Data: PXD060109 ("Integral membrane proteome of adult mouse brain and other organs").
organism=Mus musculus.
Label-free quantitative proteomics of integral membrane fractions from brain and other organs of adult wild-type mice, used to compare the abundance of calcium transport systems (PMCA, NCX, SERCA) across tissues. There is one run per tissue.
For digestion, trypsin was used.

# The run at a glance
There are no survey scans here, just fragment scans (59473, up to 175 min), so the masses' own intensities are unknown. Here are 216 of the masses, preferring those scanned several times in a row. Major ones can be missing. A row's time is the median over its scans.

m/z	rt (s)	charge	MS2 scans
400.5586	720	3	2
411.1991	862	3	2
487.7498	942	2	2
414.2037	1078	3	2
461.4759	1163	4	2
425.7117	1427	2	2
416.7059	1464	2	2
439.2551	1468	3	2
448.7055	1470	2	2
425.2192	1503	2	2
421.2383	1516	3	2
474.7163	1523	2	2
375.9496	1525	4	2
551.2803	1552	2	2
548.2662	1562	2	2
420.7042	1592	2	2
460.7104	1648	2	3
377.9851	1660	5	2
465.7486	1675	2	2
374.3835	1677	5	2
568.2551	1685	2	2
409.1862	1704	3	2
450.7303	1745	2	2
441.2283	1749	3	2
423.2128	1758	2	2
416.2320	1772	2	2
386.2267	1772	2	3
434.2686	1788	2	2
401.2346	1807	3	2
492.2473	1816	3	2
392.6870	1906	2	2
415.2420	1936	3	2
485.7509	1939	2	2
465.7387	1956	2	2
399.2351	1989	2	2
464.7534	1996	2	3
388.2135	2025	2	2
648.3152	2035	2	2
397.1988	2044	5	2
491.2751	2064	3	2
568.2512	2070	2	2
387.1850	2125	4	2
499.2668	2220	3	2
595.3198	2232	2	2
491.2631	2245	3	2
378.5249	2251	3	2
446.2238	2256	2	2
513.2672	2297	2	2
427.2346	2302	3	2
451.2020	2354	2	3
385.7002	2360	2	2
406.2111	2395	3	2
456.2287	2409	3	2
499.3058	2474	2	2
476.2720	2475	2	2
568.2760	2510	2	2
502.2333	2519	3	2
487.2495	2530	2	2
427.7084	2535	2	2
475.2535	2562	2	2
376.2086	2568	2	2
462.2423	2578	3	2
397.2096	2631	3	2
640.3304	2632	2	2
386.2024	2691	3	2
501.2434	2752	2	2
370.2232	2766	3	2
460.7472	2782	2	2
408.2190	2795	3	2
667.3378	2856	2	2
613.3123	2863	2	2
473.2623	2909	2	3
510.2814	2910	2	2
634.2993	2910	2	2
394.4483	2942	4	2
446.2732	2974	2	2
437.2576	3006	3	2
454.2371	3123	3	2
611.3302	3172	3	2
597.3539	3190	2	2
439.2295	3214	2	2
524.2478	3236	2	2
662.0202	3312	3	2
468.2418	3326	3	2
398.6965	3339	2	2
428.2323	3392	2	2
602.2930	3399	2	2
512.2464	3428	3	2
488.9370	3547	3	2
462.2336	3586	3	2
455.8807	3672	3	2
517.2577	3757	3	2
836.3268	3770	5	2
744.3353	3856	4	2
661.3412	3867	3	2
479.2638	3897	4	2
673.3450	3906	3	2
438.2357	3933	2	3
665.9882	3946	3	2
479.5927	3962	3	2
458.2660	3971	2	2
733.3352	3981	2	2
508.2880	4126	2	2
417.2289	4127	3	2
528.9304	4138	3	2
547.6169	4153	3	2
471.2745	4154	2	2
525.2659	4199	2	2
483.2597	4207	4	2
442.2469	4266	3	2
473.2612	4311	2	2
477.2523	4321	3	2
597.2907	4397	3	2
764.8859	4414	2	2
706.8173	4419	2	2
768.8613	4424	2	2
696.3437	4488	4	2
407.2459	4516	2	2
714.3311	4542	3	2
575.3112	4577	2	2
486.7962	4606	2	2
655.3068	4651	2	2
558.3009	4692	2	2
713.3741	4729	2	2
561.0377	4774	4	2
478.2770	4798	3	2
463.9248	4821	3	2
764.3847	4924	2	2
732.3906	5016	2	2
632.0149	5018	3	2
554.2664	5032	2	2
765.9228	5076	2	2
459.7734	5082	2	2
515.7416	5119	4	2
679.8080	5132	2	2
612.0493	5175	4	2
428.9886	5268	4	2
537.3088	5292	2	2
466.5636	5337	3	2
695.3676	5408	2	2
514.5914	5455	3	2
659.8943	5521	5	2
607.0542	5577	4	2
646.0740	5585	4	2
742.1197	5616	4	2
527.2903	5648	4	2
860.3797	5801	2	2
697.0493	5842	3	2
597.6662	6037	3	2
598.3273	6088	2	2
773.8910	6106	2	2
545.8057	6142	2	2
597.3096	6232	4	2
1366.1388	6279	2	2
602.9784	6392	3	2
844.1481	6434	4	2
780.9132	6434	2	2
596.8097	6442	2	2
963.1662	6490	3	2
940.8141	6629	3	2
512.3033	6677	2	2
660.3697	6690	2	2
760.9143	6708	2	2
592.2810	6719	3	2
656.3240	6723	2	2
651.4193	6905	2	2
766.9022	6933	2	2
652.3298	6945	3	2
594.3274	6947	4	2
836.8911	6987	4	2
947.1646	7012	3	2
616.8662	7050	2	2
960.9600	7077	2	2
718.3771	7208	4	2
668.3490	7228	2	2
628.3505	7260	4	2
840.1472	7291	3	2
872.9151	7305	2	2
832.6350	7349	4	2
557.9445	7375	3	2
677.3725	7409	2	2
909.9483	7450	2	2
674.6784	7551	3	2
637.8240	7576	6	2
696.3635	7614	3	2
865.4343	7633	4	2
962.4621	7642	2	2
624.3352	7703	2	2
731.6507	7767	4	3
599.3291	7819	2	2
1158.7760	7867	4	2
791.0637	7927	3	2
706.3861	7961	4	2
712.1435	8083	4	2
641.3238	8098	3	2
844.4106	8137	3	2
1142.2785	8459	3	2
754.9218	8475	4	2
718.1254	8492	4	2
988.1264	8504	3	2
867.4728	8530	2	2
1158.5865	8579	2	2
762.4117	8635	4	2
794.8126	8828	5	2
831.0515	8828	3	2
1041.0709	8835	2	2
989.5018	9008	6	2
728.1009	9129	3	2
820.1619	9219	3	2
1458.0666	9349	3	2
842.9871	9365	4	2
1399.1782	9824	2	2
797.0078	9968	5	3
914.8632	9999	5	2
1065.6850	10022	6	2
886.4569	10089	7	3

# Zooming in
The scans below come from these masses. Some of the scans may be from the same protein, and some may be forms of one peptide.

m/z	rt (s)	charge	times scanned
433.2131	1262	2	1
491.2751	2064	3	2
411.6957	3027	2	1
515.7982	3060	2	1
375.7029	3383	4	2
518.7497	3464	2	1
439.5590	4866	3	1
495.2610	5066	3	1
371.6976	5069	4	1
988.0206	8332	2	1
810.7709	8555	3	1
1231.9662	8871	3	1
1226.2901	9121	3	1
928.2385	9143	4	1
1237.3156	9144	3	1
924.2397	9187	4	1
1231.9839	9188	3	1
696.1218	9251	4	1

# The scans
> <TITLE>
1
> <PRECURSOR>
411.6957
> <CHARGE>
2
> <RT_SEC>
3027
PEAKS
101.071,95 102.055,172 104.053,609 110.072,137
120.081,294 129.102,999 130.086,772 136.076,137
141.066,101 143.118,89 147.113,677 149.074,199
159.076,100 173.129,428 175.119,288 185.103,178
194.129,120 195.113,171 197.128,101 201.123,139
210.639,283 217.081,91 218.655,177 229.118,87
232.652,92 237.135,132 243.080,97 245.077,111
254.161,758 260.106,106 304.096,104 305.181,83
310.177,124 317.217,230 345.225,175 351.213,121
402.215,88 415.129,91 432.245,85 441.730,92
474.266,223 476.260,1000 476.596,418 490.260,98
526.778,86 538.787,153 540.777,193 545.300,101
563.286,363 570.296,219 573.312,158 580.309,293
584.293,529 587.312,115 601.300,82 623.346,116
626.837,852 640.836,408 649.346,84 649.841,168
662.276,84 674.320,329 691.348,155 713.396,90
Peak assignments: 147.113 y1 +K, 317.217 y3 +GL, 432.245 y4 +D, 563.286 y5 +M, 691.348 y6 +Q, 260.106 b2 +MQ, 129.102 y1-H2O, 130.086 y1-NH3, 674.320 y6-NH3, 243.080 b2-NH3, 304.096 int MDG, 101.071 imm. Q, 104.053 imm. M
Possible peptides:
* MQMDGLK, probability 99%
Source protein: Solute carrier family 25 member 45 (Slc25a45, Q8CFJ7)

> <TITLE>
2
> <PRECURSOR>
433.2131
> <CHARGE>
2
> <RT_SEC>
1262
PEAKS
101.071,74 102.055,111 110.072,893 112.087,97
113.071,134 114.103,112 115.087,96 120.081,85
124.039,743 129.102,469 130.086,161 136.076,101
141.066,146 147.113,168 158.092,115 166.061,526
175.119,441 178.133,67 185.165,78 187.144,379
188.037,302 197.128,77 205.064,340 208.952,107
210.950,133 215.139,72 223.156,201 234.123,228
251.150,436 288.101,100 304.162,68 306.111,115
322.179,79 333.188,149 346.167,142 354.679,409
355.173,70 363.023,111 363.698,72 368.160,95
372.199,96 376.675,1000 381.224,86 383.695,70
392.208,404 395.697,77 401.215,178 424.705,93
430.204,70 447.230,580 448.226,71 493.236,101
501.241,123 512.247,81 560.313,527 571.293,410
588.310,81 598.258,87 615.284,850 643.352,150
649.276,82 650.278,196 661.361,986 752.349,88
Peak assignments: 175.119 y1 +R, 333.188 y3 +SA, 447.230 y4 +N, 560.313 y5 +L, 661.361 y6 +T, 205.064 b2 +GM[Oxidation], 306.111 b3 +T, 158.092 y1-NH3, 430.204 y4-NH3, 643.352 y6-H2O, 322.179 y6-H2O^2, 395.697 y7-H2O^2, 141.066 b2-CH4SO, 288.101 b3-H2O, 401.215 p-CH4SO^2, 112.087 imm. R-NH3
Possible peptides:
* GM[Oxidation]TLNSAR, probability 99%
Source protein: Solute carrier family 25 member 45 (Slc25a45, Q8CFJ7)

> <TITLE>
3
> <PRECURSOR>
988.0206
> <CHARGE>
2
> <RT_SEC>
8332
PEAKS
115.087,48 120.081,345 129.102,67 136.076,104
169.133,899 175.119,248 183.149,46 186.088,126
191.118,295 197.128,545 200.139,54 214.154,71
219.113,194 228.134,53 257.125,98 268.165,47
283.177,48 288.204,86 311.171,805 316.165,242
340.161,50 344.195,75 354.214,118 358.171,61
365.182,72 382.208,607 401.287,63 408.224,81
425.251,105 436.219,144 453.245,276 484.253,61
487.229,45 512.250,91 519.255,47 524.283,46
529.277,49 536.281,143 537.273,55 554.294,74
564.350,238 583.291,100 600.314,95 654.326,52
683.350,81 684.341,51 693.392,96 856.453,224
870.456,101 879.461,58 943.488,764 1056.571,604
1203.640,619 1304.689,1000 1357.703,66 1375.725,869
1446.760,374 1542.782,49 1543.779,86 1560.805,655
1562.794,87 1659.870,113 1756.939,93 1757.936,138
Peak assignments: 175.119 y1 +R, 288.204 y2 +L, 401.287 y3 +L, 564.350 y4 +Y, 693.392 y5 +E, 856.453 y6 +Y, 943.488 y7 +S, 1056.571 y8 +L, 1203.640 y9 +F, 1304.689 y10 +T, 1375.725 y11 +A, 1446.760 y12 +A, 1560.805 y13 +N, 1659.870 y14 +V, 1756.939 y15 +P, 219.113 b2 +AF, 316.165 b3 +P, 529.277 b5 +VN, 600.314 b6 +A, 1357.703 y11-H2O, 1542.782 y13-H2O, 1543.779 y13-NH3, 870.456 y15-NH3^2, 512.250 b5-NH3, 583.291 b6-NH3, 654.326 b7-NH3, 191.118 a2, 169.133 int PV-CO, 186.088 int NA, 197.128 int PV, 257.125 int NAA, 311.171 int PVN, 344.195 int FPV, 358.171 int NAAT, 382.208 int PVNA, 453.245 int PVNAA, 554.294 int PVNAAT, 120.081 imm. F, 136.076 imm. Y, 1757.936 y15 13C
Possible peptides:
* AFPVNAATFLSYEYLLR, probability 99%
Source protein: Solute carrier family 25 member 45 (Slc25a45, Q8CFJ7)

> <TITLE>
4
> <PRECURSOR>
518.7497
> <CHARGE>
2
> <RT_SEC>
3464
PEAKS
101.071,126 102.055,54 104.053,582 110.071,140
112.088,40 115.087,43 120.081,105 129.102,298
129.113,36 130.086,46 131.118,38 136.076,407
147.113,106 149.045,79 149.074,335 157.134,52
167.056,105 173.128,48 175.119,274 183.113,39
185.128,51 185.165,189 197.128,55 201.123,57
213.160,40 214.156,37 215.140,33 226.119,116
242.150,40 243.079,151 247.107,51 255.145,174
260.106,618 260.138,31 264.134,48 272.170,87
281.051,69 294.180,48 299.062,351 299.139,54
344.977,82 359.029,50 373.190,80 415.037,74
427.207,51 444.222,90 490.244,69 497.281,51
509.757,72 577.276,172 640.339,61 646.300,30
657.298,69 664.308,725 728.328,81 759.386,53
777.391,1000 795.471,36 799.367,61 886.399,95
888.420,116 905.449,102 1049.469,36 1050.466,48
Peak assignments: 175.119 y1 +R, 272.170 y2 +P, 490.244 y4 +SM, 577.276 y5 +S, 664.308 y6 +S, 777.391 y7 +I, 905.449 y8 +Q, 260.106 b2 +MQ, 373.190 b3 +I, 255.145 y2-NH3, 646.300 y6-H2O, 759.386 y7-H2O, 888.420 y8-NH3, 444.222 y8-H2O^2, 243.079 b2-NH3, 173.128 int IS-CO, 183.113 int IS-H2O, 201.123 int IS, 214.156 int QI-CO, 242.150 int QI, 101.071 imm. Q, 104.053 imm. M, 112.088 imm. R-NH3, 129.113 imm. R
Possible peptides:
* MQISSSMPR, probability 99%
Source protein: Solute carrier family 25 member 45 (Slc25a45, Q8CFJ7)

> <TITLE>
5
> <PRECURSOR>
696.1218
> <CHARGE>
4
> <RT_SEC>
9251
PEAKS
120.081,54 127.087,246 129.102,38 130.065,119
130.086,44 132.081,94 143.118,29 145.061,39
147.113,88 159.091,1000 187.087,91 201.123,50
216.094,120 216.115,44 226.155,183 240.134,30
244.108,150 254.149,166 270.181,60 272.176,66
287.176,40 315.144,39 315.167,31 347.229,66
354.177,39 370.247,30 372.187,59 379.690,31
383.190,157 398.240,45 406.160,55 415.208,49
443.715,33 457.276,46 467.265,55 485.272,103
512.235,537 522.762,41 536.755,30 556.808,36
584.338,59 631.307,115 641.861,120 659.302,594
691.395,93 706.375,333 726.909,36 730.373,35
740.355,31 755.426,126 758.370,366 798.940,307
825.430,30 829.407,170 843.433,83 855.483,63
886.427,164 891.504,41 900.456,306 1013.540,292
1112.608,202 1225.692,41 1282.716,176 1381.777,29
Peak assignments: 147.113 y1 +K, 347.229 y3 +TV, 706.375 y6 +PFD, 843.433 y7 +H, 900.456 y8 +G, 1013.540 y9 +L, 1112.608 y10 +V, 556.808 y10^2, 1225.692 y11 +L, 1282.716 y12 +G, 641.861 y12^2, 1381.777 y13 +V, 691.395 y13^2, 726.909 y14^2 +A, 755.426 y15^2 +G, 798.940 y16^2 +S, 855.483 y17^2 +I, 254.149 b2 +[Carbamidomethyl]-PV, 383.190 b3 +E, 512.235 b4 +E, 659.302 b5 +F, 758.370 b6 +V, 829.407 b7 +A, 886.427 b8 +G, 129.102 y1-H2O, 130.086 y1-NH3, 825.430 y7-H2O, 740.355 b6-H2O, 127.087 a1, 226.155 a2, 631.307 a5, 730.373 a6, 145.061 int SG, 201.123 int IS, 216.115 int GW-CO, 244.108 int GW, 270.181 int VGL, 315.144 int AGW, 315.167 int SGAV, 406.160 int EEF, 120.081 imm. F, 159.091 imm. W
Possible peptides:
* [Carbamidomethyl]-PVEEFVAGWISGAVGLVLGHPFDTVK, probability 75%
Source protein: Solute carrier family 25 member 45 (Slc25a45, Q8CFJ7), if the peptide is right

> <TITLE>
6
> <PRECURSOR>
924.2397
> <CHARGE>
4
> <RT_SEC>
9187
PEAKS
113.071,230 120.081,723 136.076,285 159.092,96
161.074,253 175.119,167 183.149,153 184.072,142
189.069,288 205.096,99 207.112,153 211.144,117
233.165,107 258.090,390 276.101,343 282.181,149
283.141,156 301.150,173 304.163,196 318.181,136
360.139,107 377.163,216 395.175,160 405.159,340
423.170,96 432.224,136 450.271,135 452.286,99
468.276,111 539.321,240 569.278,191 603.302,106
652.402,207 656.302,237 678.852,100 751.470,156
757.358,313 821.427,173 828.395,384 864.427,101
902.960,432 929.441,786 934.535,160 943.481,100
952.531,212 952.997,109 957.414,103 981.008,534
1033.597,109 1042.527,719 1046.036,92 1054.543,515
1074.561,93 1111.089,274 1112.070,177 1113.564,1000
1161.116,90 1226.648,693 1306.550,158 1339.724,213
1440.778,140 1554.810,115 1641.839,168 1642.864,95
Peak assignments: 175.119 y1 +R, 304.163 y2 +E, 432.224 y3 +Q, 569.278 y4 +H, 757.358 y6 +TS, 828.395 y7 +A, 929.441 y8 +T, 1042.527 y9 +L, 1113.564 y10 +A, 1226.648 y11 +L, 1339.724 y12 +L, 1440.778 y13 +T, 1554.810 y14 +N, 1641.839 y15 +S, 821.427 y15^2, 902.960 y16^2 +Y, 981.008 y18^2 +GV, 1054.543 y19^2 +F, 1111.089 y20^2 +L, 189.069 b2 +GM, 276.101 b3 +S, 423.170 b4 +F, 1074.561 b11, 1046.036 y19-NH3^2, 258.090 b3-H2O, 405.159 b4-H2O, 161.074 a2, 395.175 a4, 183.149 int PI-CO, 205.096 int FG, 211.144 int PI, 282.181 int PIA, 283.141 int VNS-H2O, 301.150 int VNS, 318.181 int LFG, 539.321 int PIASVA, 120.081 imm. F, 136.076 imm. Y
Possible peptides:
* GMSFPIASVALVNSVLFGVYSNTLLALTATSHQER, probability 99%
Source protein: Solute carrier family 25 member 45 (Slc25a45, Q8CFJ7)

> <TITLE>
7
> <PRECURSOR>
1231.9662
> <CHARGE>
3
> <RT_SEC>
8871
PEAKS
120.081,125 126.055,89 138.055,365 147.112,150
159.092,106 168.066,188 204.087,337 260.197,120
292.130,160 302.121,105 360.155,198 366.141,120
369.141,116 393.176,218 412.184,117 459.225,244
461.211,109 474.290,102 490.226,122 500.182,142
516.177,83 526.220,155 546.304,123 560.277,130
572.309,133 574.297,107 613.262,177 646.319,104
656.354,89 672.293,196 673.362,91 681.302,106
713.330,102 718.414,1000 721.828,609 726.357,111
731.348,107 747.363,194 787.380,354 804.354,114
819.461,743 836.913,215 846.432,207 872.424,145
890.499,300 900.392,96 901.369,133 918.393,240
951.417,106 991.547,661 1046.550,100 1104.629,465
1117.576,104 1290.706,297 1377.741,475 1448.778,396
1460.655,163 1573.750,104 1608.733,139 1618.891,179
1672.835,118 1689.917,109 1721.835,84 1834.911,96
Peak assignments: 147.112 y1 +K, 260.197 y2 +I, 474.290 y4 +DV, 718.414 y6 +PF, 819.461 y7 +T, 890.499 y8 +A, 991.547 y9 +T, 1104.629 y10 +I, 1290.706 y11 +W, 1377.741 y12 +S, 1448.778 y13 +A, 1618.891 y15 +GI, 1689.917 y16 +A, 292.130 b2 +QY, 393.176 b3 +T, 490.226 b4 +P, 804.354 b7 +EGQ, 918.393 b8 +N, 1460.655 b14, 1573.750 b15 +L, 1672.835 b16 +V, 900.392 b8-H2O, 901.369 b8-NH3, 360.155 int PFD, 412.184 int PEGQ, 459.225 int PFDV, 572.309 int PFDVI, 120.081 imm. F, 159.092 imm. W
Possible peptides:
* QYTPEGQNPSSATVLVAGGFAGIASWITATPFDVIK, probability 99%
Source protein: Solute carrier family 25 member 45 (Slc25a45, Q8CFJ7)

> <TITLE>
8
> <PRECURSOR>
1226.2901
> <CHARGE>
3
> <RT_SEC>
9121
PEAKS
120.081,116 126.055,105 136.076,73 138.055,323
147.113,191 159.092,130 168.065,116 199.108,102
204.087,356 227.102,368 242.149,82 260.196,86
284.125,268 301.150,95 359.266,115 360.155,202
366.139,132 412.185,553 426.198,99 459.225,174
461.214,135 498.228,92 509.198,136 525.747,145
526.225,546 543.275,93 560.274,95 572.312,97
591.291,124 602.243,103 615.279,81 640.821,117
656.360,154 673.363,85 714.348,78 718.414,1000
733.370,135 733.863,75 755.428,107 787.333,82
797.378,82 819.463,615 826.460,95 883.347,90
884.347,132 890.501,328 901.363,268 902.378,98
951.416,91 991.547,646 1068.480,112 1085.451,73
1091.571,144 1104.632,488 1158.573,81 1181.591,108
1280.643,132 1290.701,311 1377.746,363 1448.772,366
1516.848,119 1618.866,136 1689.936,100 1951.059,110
Relative to scan 7, this peptide measures about 17.03 Da lighter. Recurring here: scan 7's y8, y9, y10, y11, y12, y13, y15 and y16. Shifted by that mass: scan 7's b7 to 787.333, b8 to 901.363.
Peak assignments: 147.113 y1 +K, 260.196 y2 +I, 359.266 y3 +V, 718.414 y6 +PFD, 819.463 y7 +T, 890.501 y8 +A, 991.547 y9 +T, 1104.632 y10 +I, 1290.701 y11 +W, 1377.746 y12 +S, 1448.772 y13 +A, 1618.866 y15 +GI, 1689.936 y16 +A, 1951.059 y19 +GGF, 602.243 b5, 787.333 b7 +GQ, 901.363 b8 +N, 1085.451 b10 +PS, 883.347 b8-H2O, 884.347 b8-NH3, 199.108 int TP, 227.102 int PE, 242.149 int AGI, 284.125 int PEG, 360.155 int PFD, 412.185 int PEGQ, 459.225 int PFDV, 526.225 int PEGQN, 543.275 int PSSATV, 572.312 int PFDVI, 120.081 imm. F, 136.076 imm. Y, 159.092 imm. W
Possible peptides:
* [Gln->pyro-Glu]-QYTPEGQNPSSATVLVAGGFAGIASWITATPFDVIK, probability 99%
Source protein: Solute carrier family 25 member 45 (Slc25a45, Q8CFJ7)

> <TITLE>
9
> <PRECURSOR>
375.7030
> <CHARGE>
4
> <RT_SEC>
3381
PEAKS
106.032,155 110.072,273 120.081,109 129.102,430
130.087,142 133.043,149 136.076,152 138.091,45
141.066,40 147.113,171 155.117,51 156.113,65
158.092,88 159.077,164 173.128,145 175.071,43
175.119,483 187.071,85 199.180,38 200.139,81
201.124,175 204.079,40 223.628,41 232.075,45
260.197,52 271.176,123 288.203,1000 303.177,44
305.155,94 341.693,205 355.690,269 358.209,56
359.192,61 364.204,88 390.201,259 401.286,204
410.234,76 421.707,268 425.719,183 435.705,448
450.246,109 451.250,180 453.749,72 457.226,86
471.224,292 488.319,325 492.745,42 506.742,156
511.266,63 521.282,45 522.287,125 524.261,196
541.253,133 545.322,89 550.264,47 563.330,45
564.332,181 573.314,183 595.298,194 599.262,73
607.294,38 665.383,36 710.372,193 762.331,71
Peak assignments: 175.119 y1 +R, 288.203 y2 +L, 401.286 y3 +I, 488.319 y4 +S, 573.314 b5, 710.372 b6 +H, 355.690 b6^2, 435.705 b7^2 +C[Carbamidomethyl], 471.224 b8^2 +A, 506.742 b9^2 +A, 550.264 b10^2 +S, 158.092 y1-NH3, 271.176 y2-NH3, 541.253 b10-H2O^2, 545.322 a5, 141.066 int AS-H2O, 159.077 int AS, 173.128 int SI-CO, 201.124 int SI, 204.079 int C[Carbamidomethyl]A-CO, 232.075 int C[Carbamidomethyl]A, 110.072 imm. H, 133.043 imm. C(cam), 136.076 imm. Y
Possible peptides:
* YRGPVHC[Carbamidomethyl]AASILR, probability 99%
Source protein: Solute carrier family 25 member 45 (Slc25a45, Q8CFJ7)

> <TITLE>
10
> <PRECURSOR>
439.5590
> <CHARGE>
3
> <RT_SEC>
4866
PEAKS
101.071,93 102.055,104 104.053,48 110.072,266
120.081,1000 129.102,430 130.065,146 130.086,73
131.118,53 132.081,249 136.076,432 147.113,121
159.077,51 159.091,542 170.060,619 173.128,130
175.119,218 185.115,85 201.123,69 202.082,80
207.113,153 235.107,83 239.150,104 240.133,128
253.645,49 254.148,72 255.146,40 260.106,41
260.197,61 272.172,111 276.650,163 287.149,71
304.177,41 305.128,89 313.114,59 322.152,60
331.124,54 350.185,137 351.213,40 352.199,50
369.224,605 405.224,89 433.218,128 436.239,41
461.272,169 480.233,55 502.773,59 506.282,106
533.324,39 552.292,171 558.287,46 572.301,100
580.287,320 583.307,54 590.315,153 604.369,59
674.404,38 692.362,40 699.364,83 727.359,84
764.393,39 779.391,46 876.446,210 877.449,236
Peak assignments: 147.113 y1 +K, 260.197 y2 +I, 461.272 y4 +SN, 590.315 y5 +E, 304.177 b2 +FR, 433.218 b3 +E, 580.287 b4 +F, 727.359 b5 +F, 129.102 y1-H2O, 130.086 y1-NH3, 572.301 y5-H2O, 287.149 b2-NH3, 405.224 a3, 552.292 a4, 699.364 a5, 313.114 int ESN-H2O, 331.124 int ESN, 102.055 imm. E, 120.081 imm. F
Possible peptides:
* FREFFESNIK, probability 99%
Source protein: Tetraspanin-14 (Tspan14, Q8QZY6)
Another precursor seems to contribute: WYASLQKPSWHPPR/4 at m/z 438.98, with 175.119 y1, 272.172 y2, 369.224 y3, 506.282 y4, 692.362 y5, 779.391 y6, 876.446 y7

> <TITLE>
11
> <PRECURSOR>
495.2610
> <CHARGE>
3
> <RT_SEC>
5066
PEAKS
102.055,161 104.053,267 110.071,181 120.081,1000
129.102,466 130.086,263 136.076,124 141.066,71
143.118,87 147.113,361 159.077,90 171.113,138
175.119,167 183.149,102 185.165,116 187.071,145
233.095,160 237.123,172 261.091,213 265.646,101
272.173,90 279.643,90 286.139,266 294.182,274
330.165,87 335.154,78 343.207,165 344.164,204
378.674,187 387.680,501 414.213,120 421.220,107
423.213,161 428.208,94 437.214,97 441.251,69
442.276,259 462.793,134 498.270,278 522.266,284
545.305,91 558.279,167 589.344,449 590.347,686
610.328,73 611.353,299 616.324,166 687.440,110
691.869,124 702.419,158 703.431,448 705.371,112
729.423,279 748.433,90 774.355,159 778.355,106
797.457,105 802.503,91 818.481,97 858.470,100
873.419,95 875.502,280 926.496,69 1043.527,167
Peak assignments: 147.113 y1 +K, 294.182 y2 +F, 441.251 y3 +F, 498.270 y4 +G, 611.353 y5 +L, 797.457 y7 +SV, 926.496 y8 +E, 610.328 y10^2 +RH, 691.869 y11^2 +Y, 421.220 b3 +TYR, 558.279 b4 +H, 279.643 b4^2, 344.164 b5^2 +E, 774.355 b6 +S, 387.680 b6^2, 873.419 b7 +V, 437.214 b7^2, 1043.527 b9 +LG, 522.266 b9^2, 129.102 y1-H2O, 130.086 y1-NH3, 378.674 b6-H2O^2, 428.208 b7-H2O^2, 237.123 a2, 143.118 int LG-CO, 171.113 int LG, 423.213 int RHE, 102.055 imm. E, 110.071 imm. H, 120.081 imm. F, 136.076 imm. Y
Possible peptides:
* TYRHESVLGFFK, probability 99%
Source protein: Solute carrier family 25 member 45 (Slc25a45, Q8CFJ7)

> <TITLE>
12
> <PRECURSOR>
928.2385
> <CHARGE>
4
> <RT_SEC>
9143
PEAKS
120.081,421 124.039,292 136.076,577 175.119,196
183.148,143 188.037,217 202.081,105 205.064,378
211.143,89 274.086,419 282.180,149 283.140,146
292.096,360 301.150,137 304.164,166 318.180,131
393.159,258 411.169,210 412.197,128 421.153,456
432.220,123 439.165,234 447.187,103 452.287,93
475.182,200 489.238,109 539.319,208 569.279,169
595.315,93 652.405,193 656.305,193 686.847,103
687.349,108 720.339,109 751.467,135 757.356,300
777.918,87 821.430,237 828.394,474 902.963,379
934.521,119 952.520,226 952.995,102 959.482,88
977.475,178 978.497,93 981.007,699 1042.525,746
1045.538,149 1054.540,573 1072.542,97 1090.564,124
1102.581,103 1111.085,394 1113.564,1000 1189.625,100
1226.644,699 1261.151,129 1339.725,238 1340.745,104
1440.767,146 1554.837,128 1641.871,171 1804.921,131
Relative to scan 6, this peptide measures about 16.00 Da heavier. Shared peaks include that scan's y13, y14, y15, y15^2, y16^2, y18^2, y19^2 and y20^2. Shifted by that mass: scan 6's b2 to 205.064, b3 to 292.096, b4 to 439.165, b11 to 1090.564.
Peak assignments: 175.119 y1 +R, 304.164 y2 +E, 432.220 y3 +Q, 569.279 y4 +H, 656.305 y5 +S, 757.356 y6 +T, 828.394 y7 +A, 1042.525 y9 +LT, 1113.564 y10 +A, 1226.644 y11 +L, 1339.725 y12 +L, 1440.767 y13 +T, 1554.837 y14 +N, 777.918 y14^2, 1641.871 y15 +S, 821.430 y15^2, 1804.921 y16 +Y, 902.963 y16^2, 981.007 y18^2 +GV, 1054.540 y19^2 +F, 1111.085 y20^2 +L, 1261.151 y23^2 +NSV, 205.064 b2 +GM[Oxidation], 292.096 b3 +S, 439.165 b4 +F, 720.339 b7 +PIA, 977.475 b10 +SVA, 1090.564 b11 +L, 1189.625 b12 +V, 1045.538 y19-H2O^2, 1102.581 y20-NH3^2, 274.086 b3-H2O, 421.153 b4-H2O, 1072.542 b11-H2O, 411.169 a4, 183.148 int PI-CO, 202.081 int NS, 211.143 int PI, 282.180 int PIA, 283.140 int VNS-H2O, 301.150 int VNS, 318.180 int LFG, 539.319 int PIASVA, 120.081 imm. F, 136.076 imm. Y
Possible peptides:
* GM[Oxidation]SFPIASVALVNSVLFGVYSNTLLALTATSHQER, probability 99%
Source protein: Solute carrier family 25 member 45 (Slc25a45, Q8CFJ7)

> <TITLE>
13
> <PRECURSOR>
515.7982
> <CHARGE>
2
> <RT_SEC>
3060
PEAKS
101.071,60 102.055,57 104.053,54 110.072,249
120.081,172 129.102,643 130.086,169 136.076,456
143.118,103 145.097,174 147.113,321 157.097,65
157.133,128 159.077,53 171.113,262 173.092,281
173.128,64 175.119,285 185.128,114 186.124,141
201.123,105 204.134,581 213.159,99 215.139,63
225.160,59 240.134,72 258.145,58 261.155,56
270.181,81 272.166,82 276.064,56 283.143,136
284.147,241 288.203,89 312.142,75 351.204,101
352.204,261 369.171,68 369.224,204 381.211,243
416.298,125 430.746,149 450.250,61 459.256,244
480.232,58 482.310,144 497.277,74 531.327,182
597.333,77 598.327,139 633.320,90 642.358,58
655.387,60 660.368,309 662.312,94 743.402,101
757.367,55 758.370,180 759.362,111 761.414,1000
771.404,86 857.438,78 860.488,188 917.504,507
Peak assignments: 147.113 y1 +K, 416.298 y3 +RL, 531.327 y4 +D, 258.145 b2 +KE, 771.404 b6, 129.102 y1-H2O, 130.086 y1-NH3, 240.134 b2-H2O, 369.171 b3-H2O, 743.402 a6, 102.055 imm. E
Possible peptides:
* KEELDRLK, probability 85%
* KELEDRLK, probability 5%
The order of two neighbouring residues is in doubt.
Source protein: Nucleolar MIF4G domain-containing protein 1 (Nom1, Q3UFM5)

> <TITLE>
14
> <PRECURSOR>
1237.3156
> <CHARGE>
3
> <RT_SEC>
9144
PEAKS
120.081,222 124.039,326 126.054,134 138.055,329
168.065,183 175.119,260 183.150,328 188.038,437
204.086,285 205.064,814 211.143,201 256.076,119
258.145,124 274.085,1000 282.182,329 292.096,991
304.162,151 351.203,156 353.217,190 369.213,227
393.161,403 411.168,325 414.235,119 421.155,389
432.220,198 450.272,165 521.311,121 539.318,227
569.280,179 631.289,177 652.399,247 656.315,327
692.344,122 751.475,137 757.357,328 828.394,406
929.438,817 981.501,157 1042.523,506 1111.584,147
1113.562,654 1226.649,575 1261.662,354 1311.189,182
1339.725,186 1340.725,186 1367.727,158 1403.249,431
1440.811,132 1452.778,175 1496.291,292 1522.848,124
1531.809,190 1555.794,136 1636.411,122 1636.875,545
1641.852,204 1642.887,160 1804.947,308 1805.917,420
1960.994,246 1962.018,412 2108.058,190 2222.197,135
Same neutral mass as scan 12, at another charge and at about the same time. Shared peaks include scan 12's y6, y7, y9, y10, y11, y12, y15 and y16.
Peak assignments: 175.119 y1 +R, 304.162 y2 +E, 432.220 y3 +Q, 569.280 y4 +H, 656.315 y5 +S, 757.357 y6 +T, 828.394 y7 +A, 929.438 y8 +T, 1042.523 y9 +L, 1113.562 y10 +A, 1226.649 y11 +L, 1339.725 y12 +L, 1641.852 y15 +SNT, 1804.947 y16 +Y, 1960.994 y18 +GV, 2108.058 y19 +F, 1636.411 y31^2, 205.064 b2 +GM[Oxidation], 292.096 b3 +S, 274.085 b3-H2O, 421.155 b4-H2O, 631.289 b6-H2O, 183.150 int PI-CO, 211.143 int PI, 258.145 int ASV, 282.182 int PIA, 369.213 int PIAS, 414.235 int LVNS, 539.318 int PIASVA, 120.081 imm. F, 1340.725 y12 13C
Possible peptides:
* GM[Oxidation]SFPIASVALVNSVLFGVYSNTLLALTATSHQER, probability 99%
Source protein: Solute carrier family 25 member 45 (Slc25a45, Q8CFJ7)

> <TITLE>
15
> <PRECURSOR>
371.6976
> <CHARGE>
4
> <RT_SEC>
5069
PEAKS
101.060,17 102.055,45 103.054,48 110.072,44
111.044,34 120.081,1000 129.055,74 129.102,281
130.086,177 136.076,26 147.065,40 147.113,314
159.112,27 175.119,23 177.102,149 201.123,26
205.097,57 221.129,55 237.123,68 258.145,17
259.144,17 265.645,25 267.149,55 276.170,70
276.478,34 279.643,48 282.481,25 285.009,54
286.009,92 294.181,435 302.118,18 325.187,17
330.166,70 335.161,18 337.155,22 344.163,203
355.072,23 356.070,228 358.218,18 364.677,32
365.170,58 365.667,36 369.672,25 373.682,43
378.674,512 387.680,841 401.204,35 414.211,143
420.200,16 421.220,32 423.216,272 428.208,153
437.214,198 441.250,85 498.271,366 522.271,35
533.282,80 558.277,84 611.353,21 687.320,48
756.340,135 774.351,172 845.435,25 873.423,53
Same neutral mass as scan 11, in a different charge state and at about the same time. The peaks in common include that scan's b7, b7^2, b9^2, y1, y2, y3, y4 and y5.
Peak assignments: 147.113 y1 +K, 294.181 y2 +F, 441.250 y3 +F, 221.129 y3^2, 498.271 y4 +G, 611.353 y5 +L, 421.220 b3 +TYR, 558.277 b4 +H, 279.643 b4^2, 687.320 b5 +E, 344.163 b5^2, 774.351 b6 +S, 387.680 b6^2, 873.423 b7 +V, 437.214 b7^2, 522.271 b9^2 +LG, 129.102 y1-H2O, 130.086 y1-NH3, 276.170 y2-H2O, 335.161 b5-H2O^2, 756.340 b6-H2O, 378.674 b6-H2O^2, 428.208 b7-H2O^2, 237.123 a2, 177.102 int GF-CO, 205.097 int GF, 102.055 imm. E, 110.072 imm. H, 120.081 imm. F, 136.076 imm. Y
Possible peptides:
* TYRHESVLGFFK, probability 99%
Source protein: Solute carrier family 25 member 45 (Slc25a45, Q8CFJ7)

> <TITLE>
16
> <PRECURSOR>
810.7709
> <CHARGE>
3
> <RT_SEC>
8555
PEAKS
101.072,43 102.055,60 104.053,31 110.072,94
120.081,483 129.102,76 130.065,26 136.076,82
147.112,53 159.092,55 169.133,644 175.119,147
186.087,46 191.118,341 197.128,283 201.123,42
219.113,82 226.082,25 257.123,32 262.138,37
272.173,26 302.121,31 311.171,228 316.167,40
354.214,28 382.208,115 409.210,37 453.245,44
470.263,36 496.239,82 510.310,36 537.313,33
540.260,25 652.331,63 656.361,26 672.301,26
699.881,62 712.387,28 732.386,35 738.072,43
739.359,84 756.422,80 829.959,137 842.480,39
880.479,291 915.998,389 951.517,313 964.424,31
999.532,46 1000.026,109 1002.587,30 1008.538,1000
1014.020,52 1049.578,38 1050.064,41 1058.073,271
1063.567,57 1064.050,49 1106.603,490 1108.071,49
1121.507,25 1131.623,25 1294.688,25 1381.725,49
Compared with scan 3, the neutral mass is about 455.26 Da heavier. The peaks in common include that scan's b2, b3 and y1.
Peak assignments: 175.119 y1 +R, 510.310 y7^2, 656.361 y9^2 +YE, 699.881 y10^2 +S, 756.422 y11^2 +L, 829.959 y12^2 +F, 880.479 y13^2 +T, 915.998 y14^2 +A, 951.517 y15^2 +A, 1008.538 y16^2 +N, 1058.073 y17^2 +V, 1106.603 y18^2 +P, 738.072 y18^3, 219.113 b2 +AF, 316.167 b3 +P, 1002.587 y7-NH3, 1131.623 y8-NH3, 1294.688 y9-NH3, 1381.725 y10-NH3, 999.532 y16-H2O^2, 1000.026 y16-NH3^2, 191.118 a2, 169.133 int PV-CO, 186.087 int NA, 197.128 int PV, 201.123 int LS, 257.123 int NAA, 311.171 int PVN, 382.208 int PVNA, 453.245 int PVNAA, 102.055 imm. E, 120.081 imm. F, 136.076 imm. Y, 159.092 imm. W
Possible peptides:
* AFPVNAATFLSYEYLLRLWR, probability 99%
Source protein: Solute carrier family 25 member 45 (Slc25a45, Q8CFJ7)

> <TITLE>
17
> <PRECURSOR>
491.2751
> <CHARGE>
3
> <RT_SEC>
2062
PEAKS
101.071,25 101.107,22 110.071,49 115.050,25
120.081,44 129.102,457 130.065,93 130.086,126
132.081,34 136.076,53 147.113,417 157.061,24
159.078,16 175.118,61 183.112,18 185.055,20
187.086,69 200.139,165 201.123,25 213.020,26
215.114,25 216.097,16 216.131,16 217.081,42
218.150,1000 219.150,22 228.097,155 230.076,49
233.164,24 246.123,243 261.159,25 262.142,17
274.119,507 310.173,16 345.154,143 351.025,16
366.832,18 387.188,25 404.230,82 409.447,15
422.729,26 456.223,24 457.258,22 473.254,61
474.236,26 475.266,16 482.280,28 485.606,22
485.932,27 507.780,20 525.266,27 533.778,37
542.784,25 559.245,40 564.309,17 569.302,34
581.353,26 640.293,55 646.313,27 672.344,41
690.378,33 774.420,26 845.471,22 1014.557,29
Peak assignments: no ion series assigned
Possible peptides: no confident match

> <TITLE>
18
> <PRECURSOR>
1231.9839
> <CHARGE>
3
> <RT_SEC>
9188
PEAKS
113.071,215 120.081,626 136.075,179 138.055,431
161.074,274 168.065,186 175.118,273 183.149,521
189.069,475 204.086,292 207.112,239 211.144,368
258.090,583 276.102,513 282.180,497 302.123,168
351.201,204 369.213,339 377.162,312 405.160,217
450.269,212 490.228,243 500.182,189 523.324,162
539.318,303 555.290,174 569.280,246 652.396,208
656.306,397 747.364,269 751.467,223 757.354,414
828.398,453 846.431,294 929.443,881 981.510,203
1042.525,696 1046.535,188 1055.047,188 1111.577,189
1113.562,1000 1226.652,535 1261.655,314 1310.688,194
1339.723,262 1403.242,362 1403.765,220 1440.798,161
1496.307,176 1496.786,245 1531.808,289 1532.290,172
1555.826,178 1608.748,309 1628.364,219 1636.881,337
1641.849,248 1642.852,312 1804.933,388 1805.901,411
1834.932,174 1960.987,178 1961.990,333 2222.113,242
The same neutral mass as scan 6, at another charge and at about the same time. Recurring here: scan 6's y7, y8, y9, y10, y11, y12, y13 and y15.
Peak assignments: 175.118 y1 +R, 569.280 y4 +HQE, 656.306 y5 +S, 757.354 y6 +T, 828.398 y7 +A, 929.443 y8 +T, 1042.525 y9 +L, 1113.562 y10 +A, 1226.652 y11 +L, 1339.723 y12 +L, 1440.798 y13 +T, 1641.849 y15 +SN, 1804.933 y16 +Y, 1960.987 y18 +GV, 1310.688 y24^2, 189.069 b2 +GM, 276.102 b3 +S, 258.090 b3-H2O, 405.160 b4-H2O, 161.074 a2, 183.149 int PI-CO, 211.144 int PI, 282.180 int PIA, 369.213 int PIAS, 539.318 int PIASVA, 120.081 imm. F, 136.075 imm. Y, 1642.852 y15 13C, 1961.990 y18 13C
Possible peptides:
* GMSFPIASVALVNSVLFGVYSNTLLALTATSHQER, probability 99%
Source protein: Solute carrier family 25 member 45 (Slc25a45, Q8CFJ7)

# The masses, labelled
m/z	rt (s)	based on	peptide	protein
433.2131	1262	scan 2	GM[Oxidation]TLNSAR	Slc25a45
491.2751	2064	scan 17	not assigned	-
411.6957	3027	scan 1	MQMDGLK	Slc25a45
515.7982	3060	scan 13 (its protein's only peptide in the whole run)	KEELDRLK	Nom1 (rests on one peptide)
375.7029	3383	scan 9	YRGPVHC[Carbamidomethyl]AASILR	Slc25a45
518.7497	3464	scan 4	MQISSSMPR	Slc25a45
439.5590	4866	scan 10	FREFFESNIK	Tspan14
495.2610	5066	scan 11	TYRHESVLGFFK	Slc25a45
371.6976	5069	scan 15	TYRHESVLGFFK	Slc25a45
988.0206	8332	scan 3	AFPVNAATFLSYEYLLR	Slc25a45
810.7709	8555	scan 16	AFPVNAATFLSYEYLLRLWR	Slc25a45
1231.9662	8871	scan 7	QYTPEGQNPSSATVLVAGGFAGIASWITATPFDVIK	Slc25a45
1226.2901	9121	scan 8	[Gln->pyro-Glu]-QYTPEGQNPSSATVLVAGGFAGIASWITATPFDVIK	Slc25a45
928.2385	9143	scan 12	GM[Oxidation]SFPIASVALVNSVLFGVYSNTLLALTATSHQER	Slc25a45
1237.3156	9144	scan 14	GM[Oxidation]SFPIASVALVNSVLFGVYSNTLLALTATSHQER	Slc25a45
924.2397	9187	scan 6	GMSFPIASVALVNSVLFGVYSNTLLALTATSHQER	Slc25a45
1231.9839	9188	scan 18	GMSFPIASVALVNSVLFGVYSNTLLALTATSHQER	Slc25a45
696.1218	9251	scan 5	[Carbamidomethyl]-PVEEFVAGWISGAVGLVLGHPFDTVK (uncertain)	Slc25a45, if the peptide is right

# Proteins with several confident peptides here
- Scans 1, 2, 3, 4, 6, 7, 8, 9, 11, 12, 14, 15, 16 and 18: 9 peptides of Solute carrier family 25 member 45 (Slc25a45, Q8CFJ7). These scans cover residues 46-92, 135-156, 191-226, 229-235 and 261-288 of its 288 residues. Scan 5 may belong here too.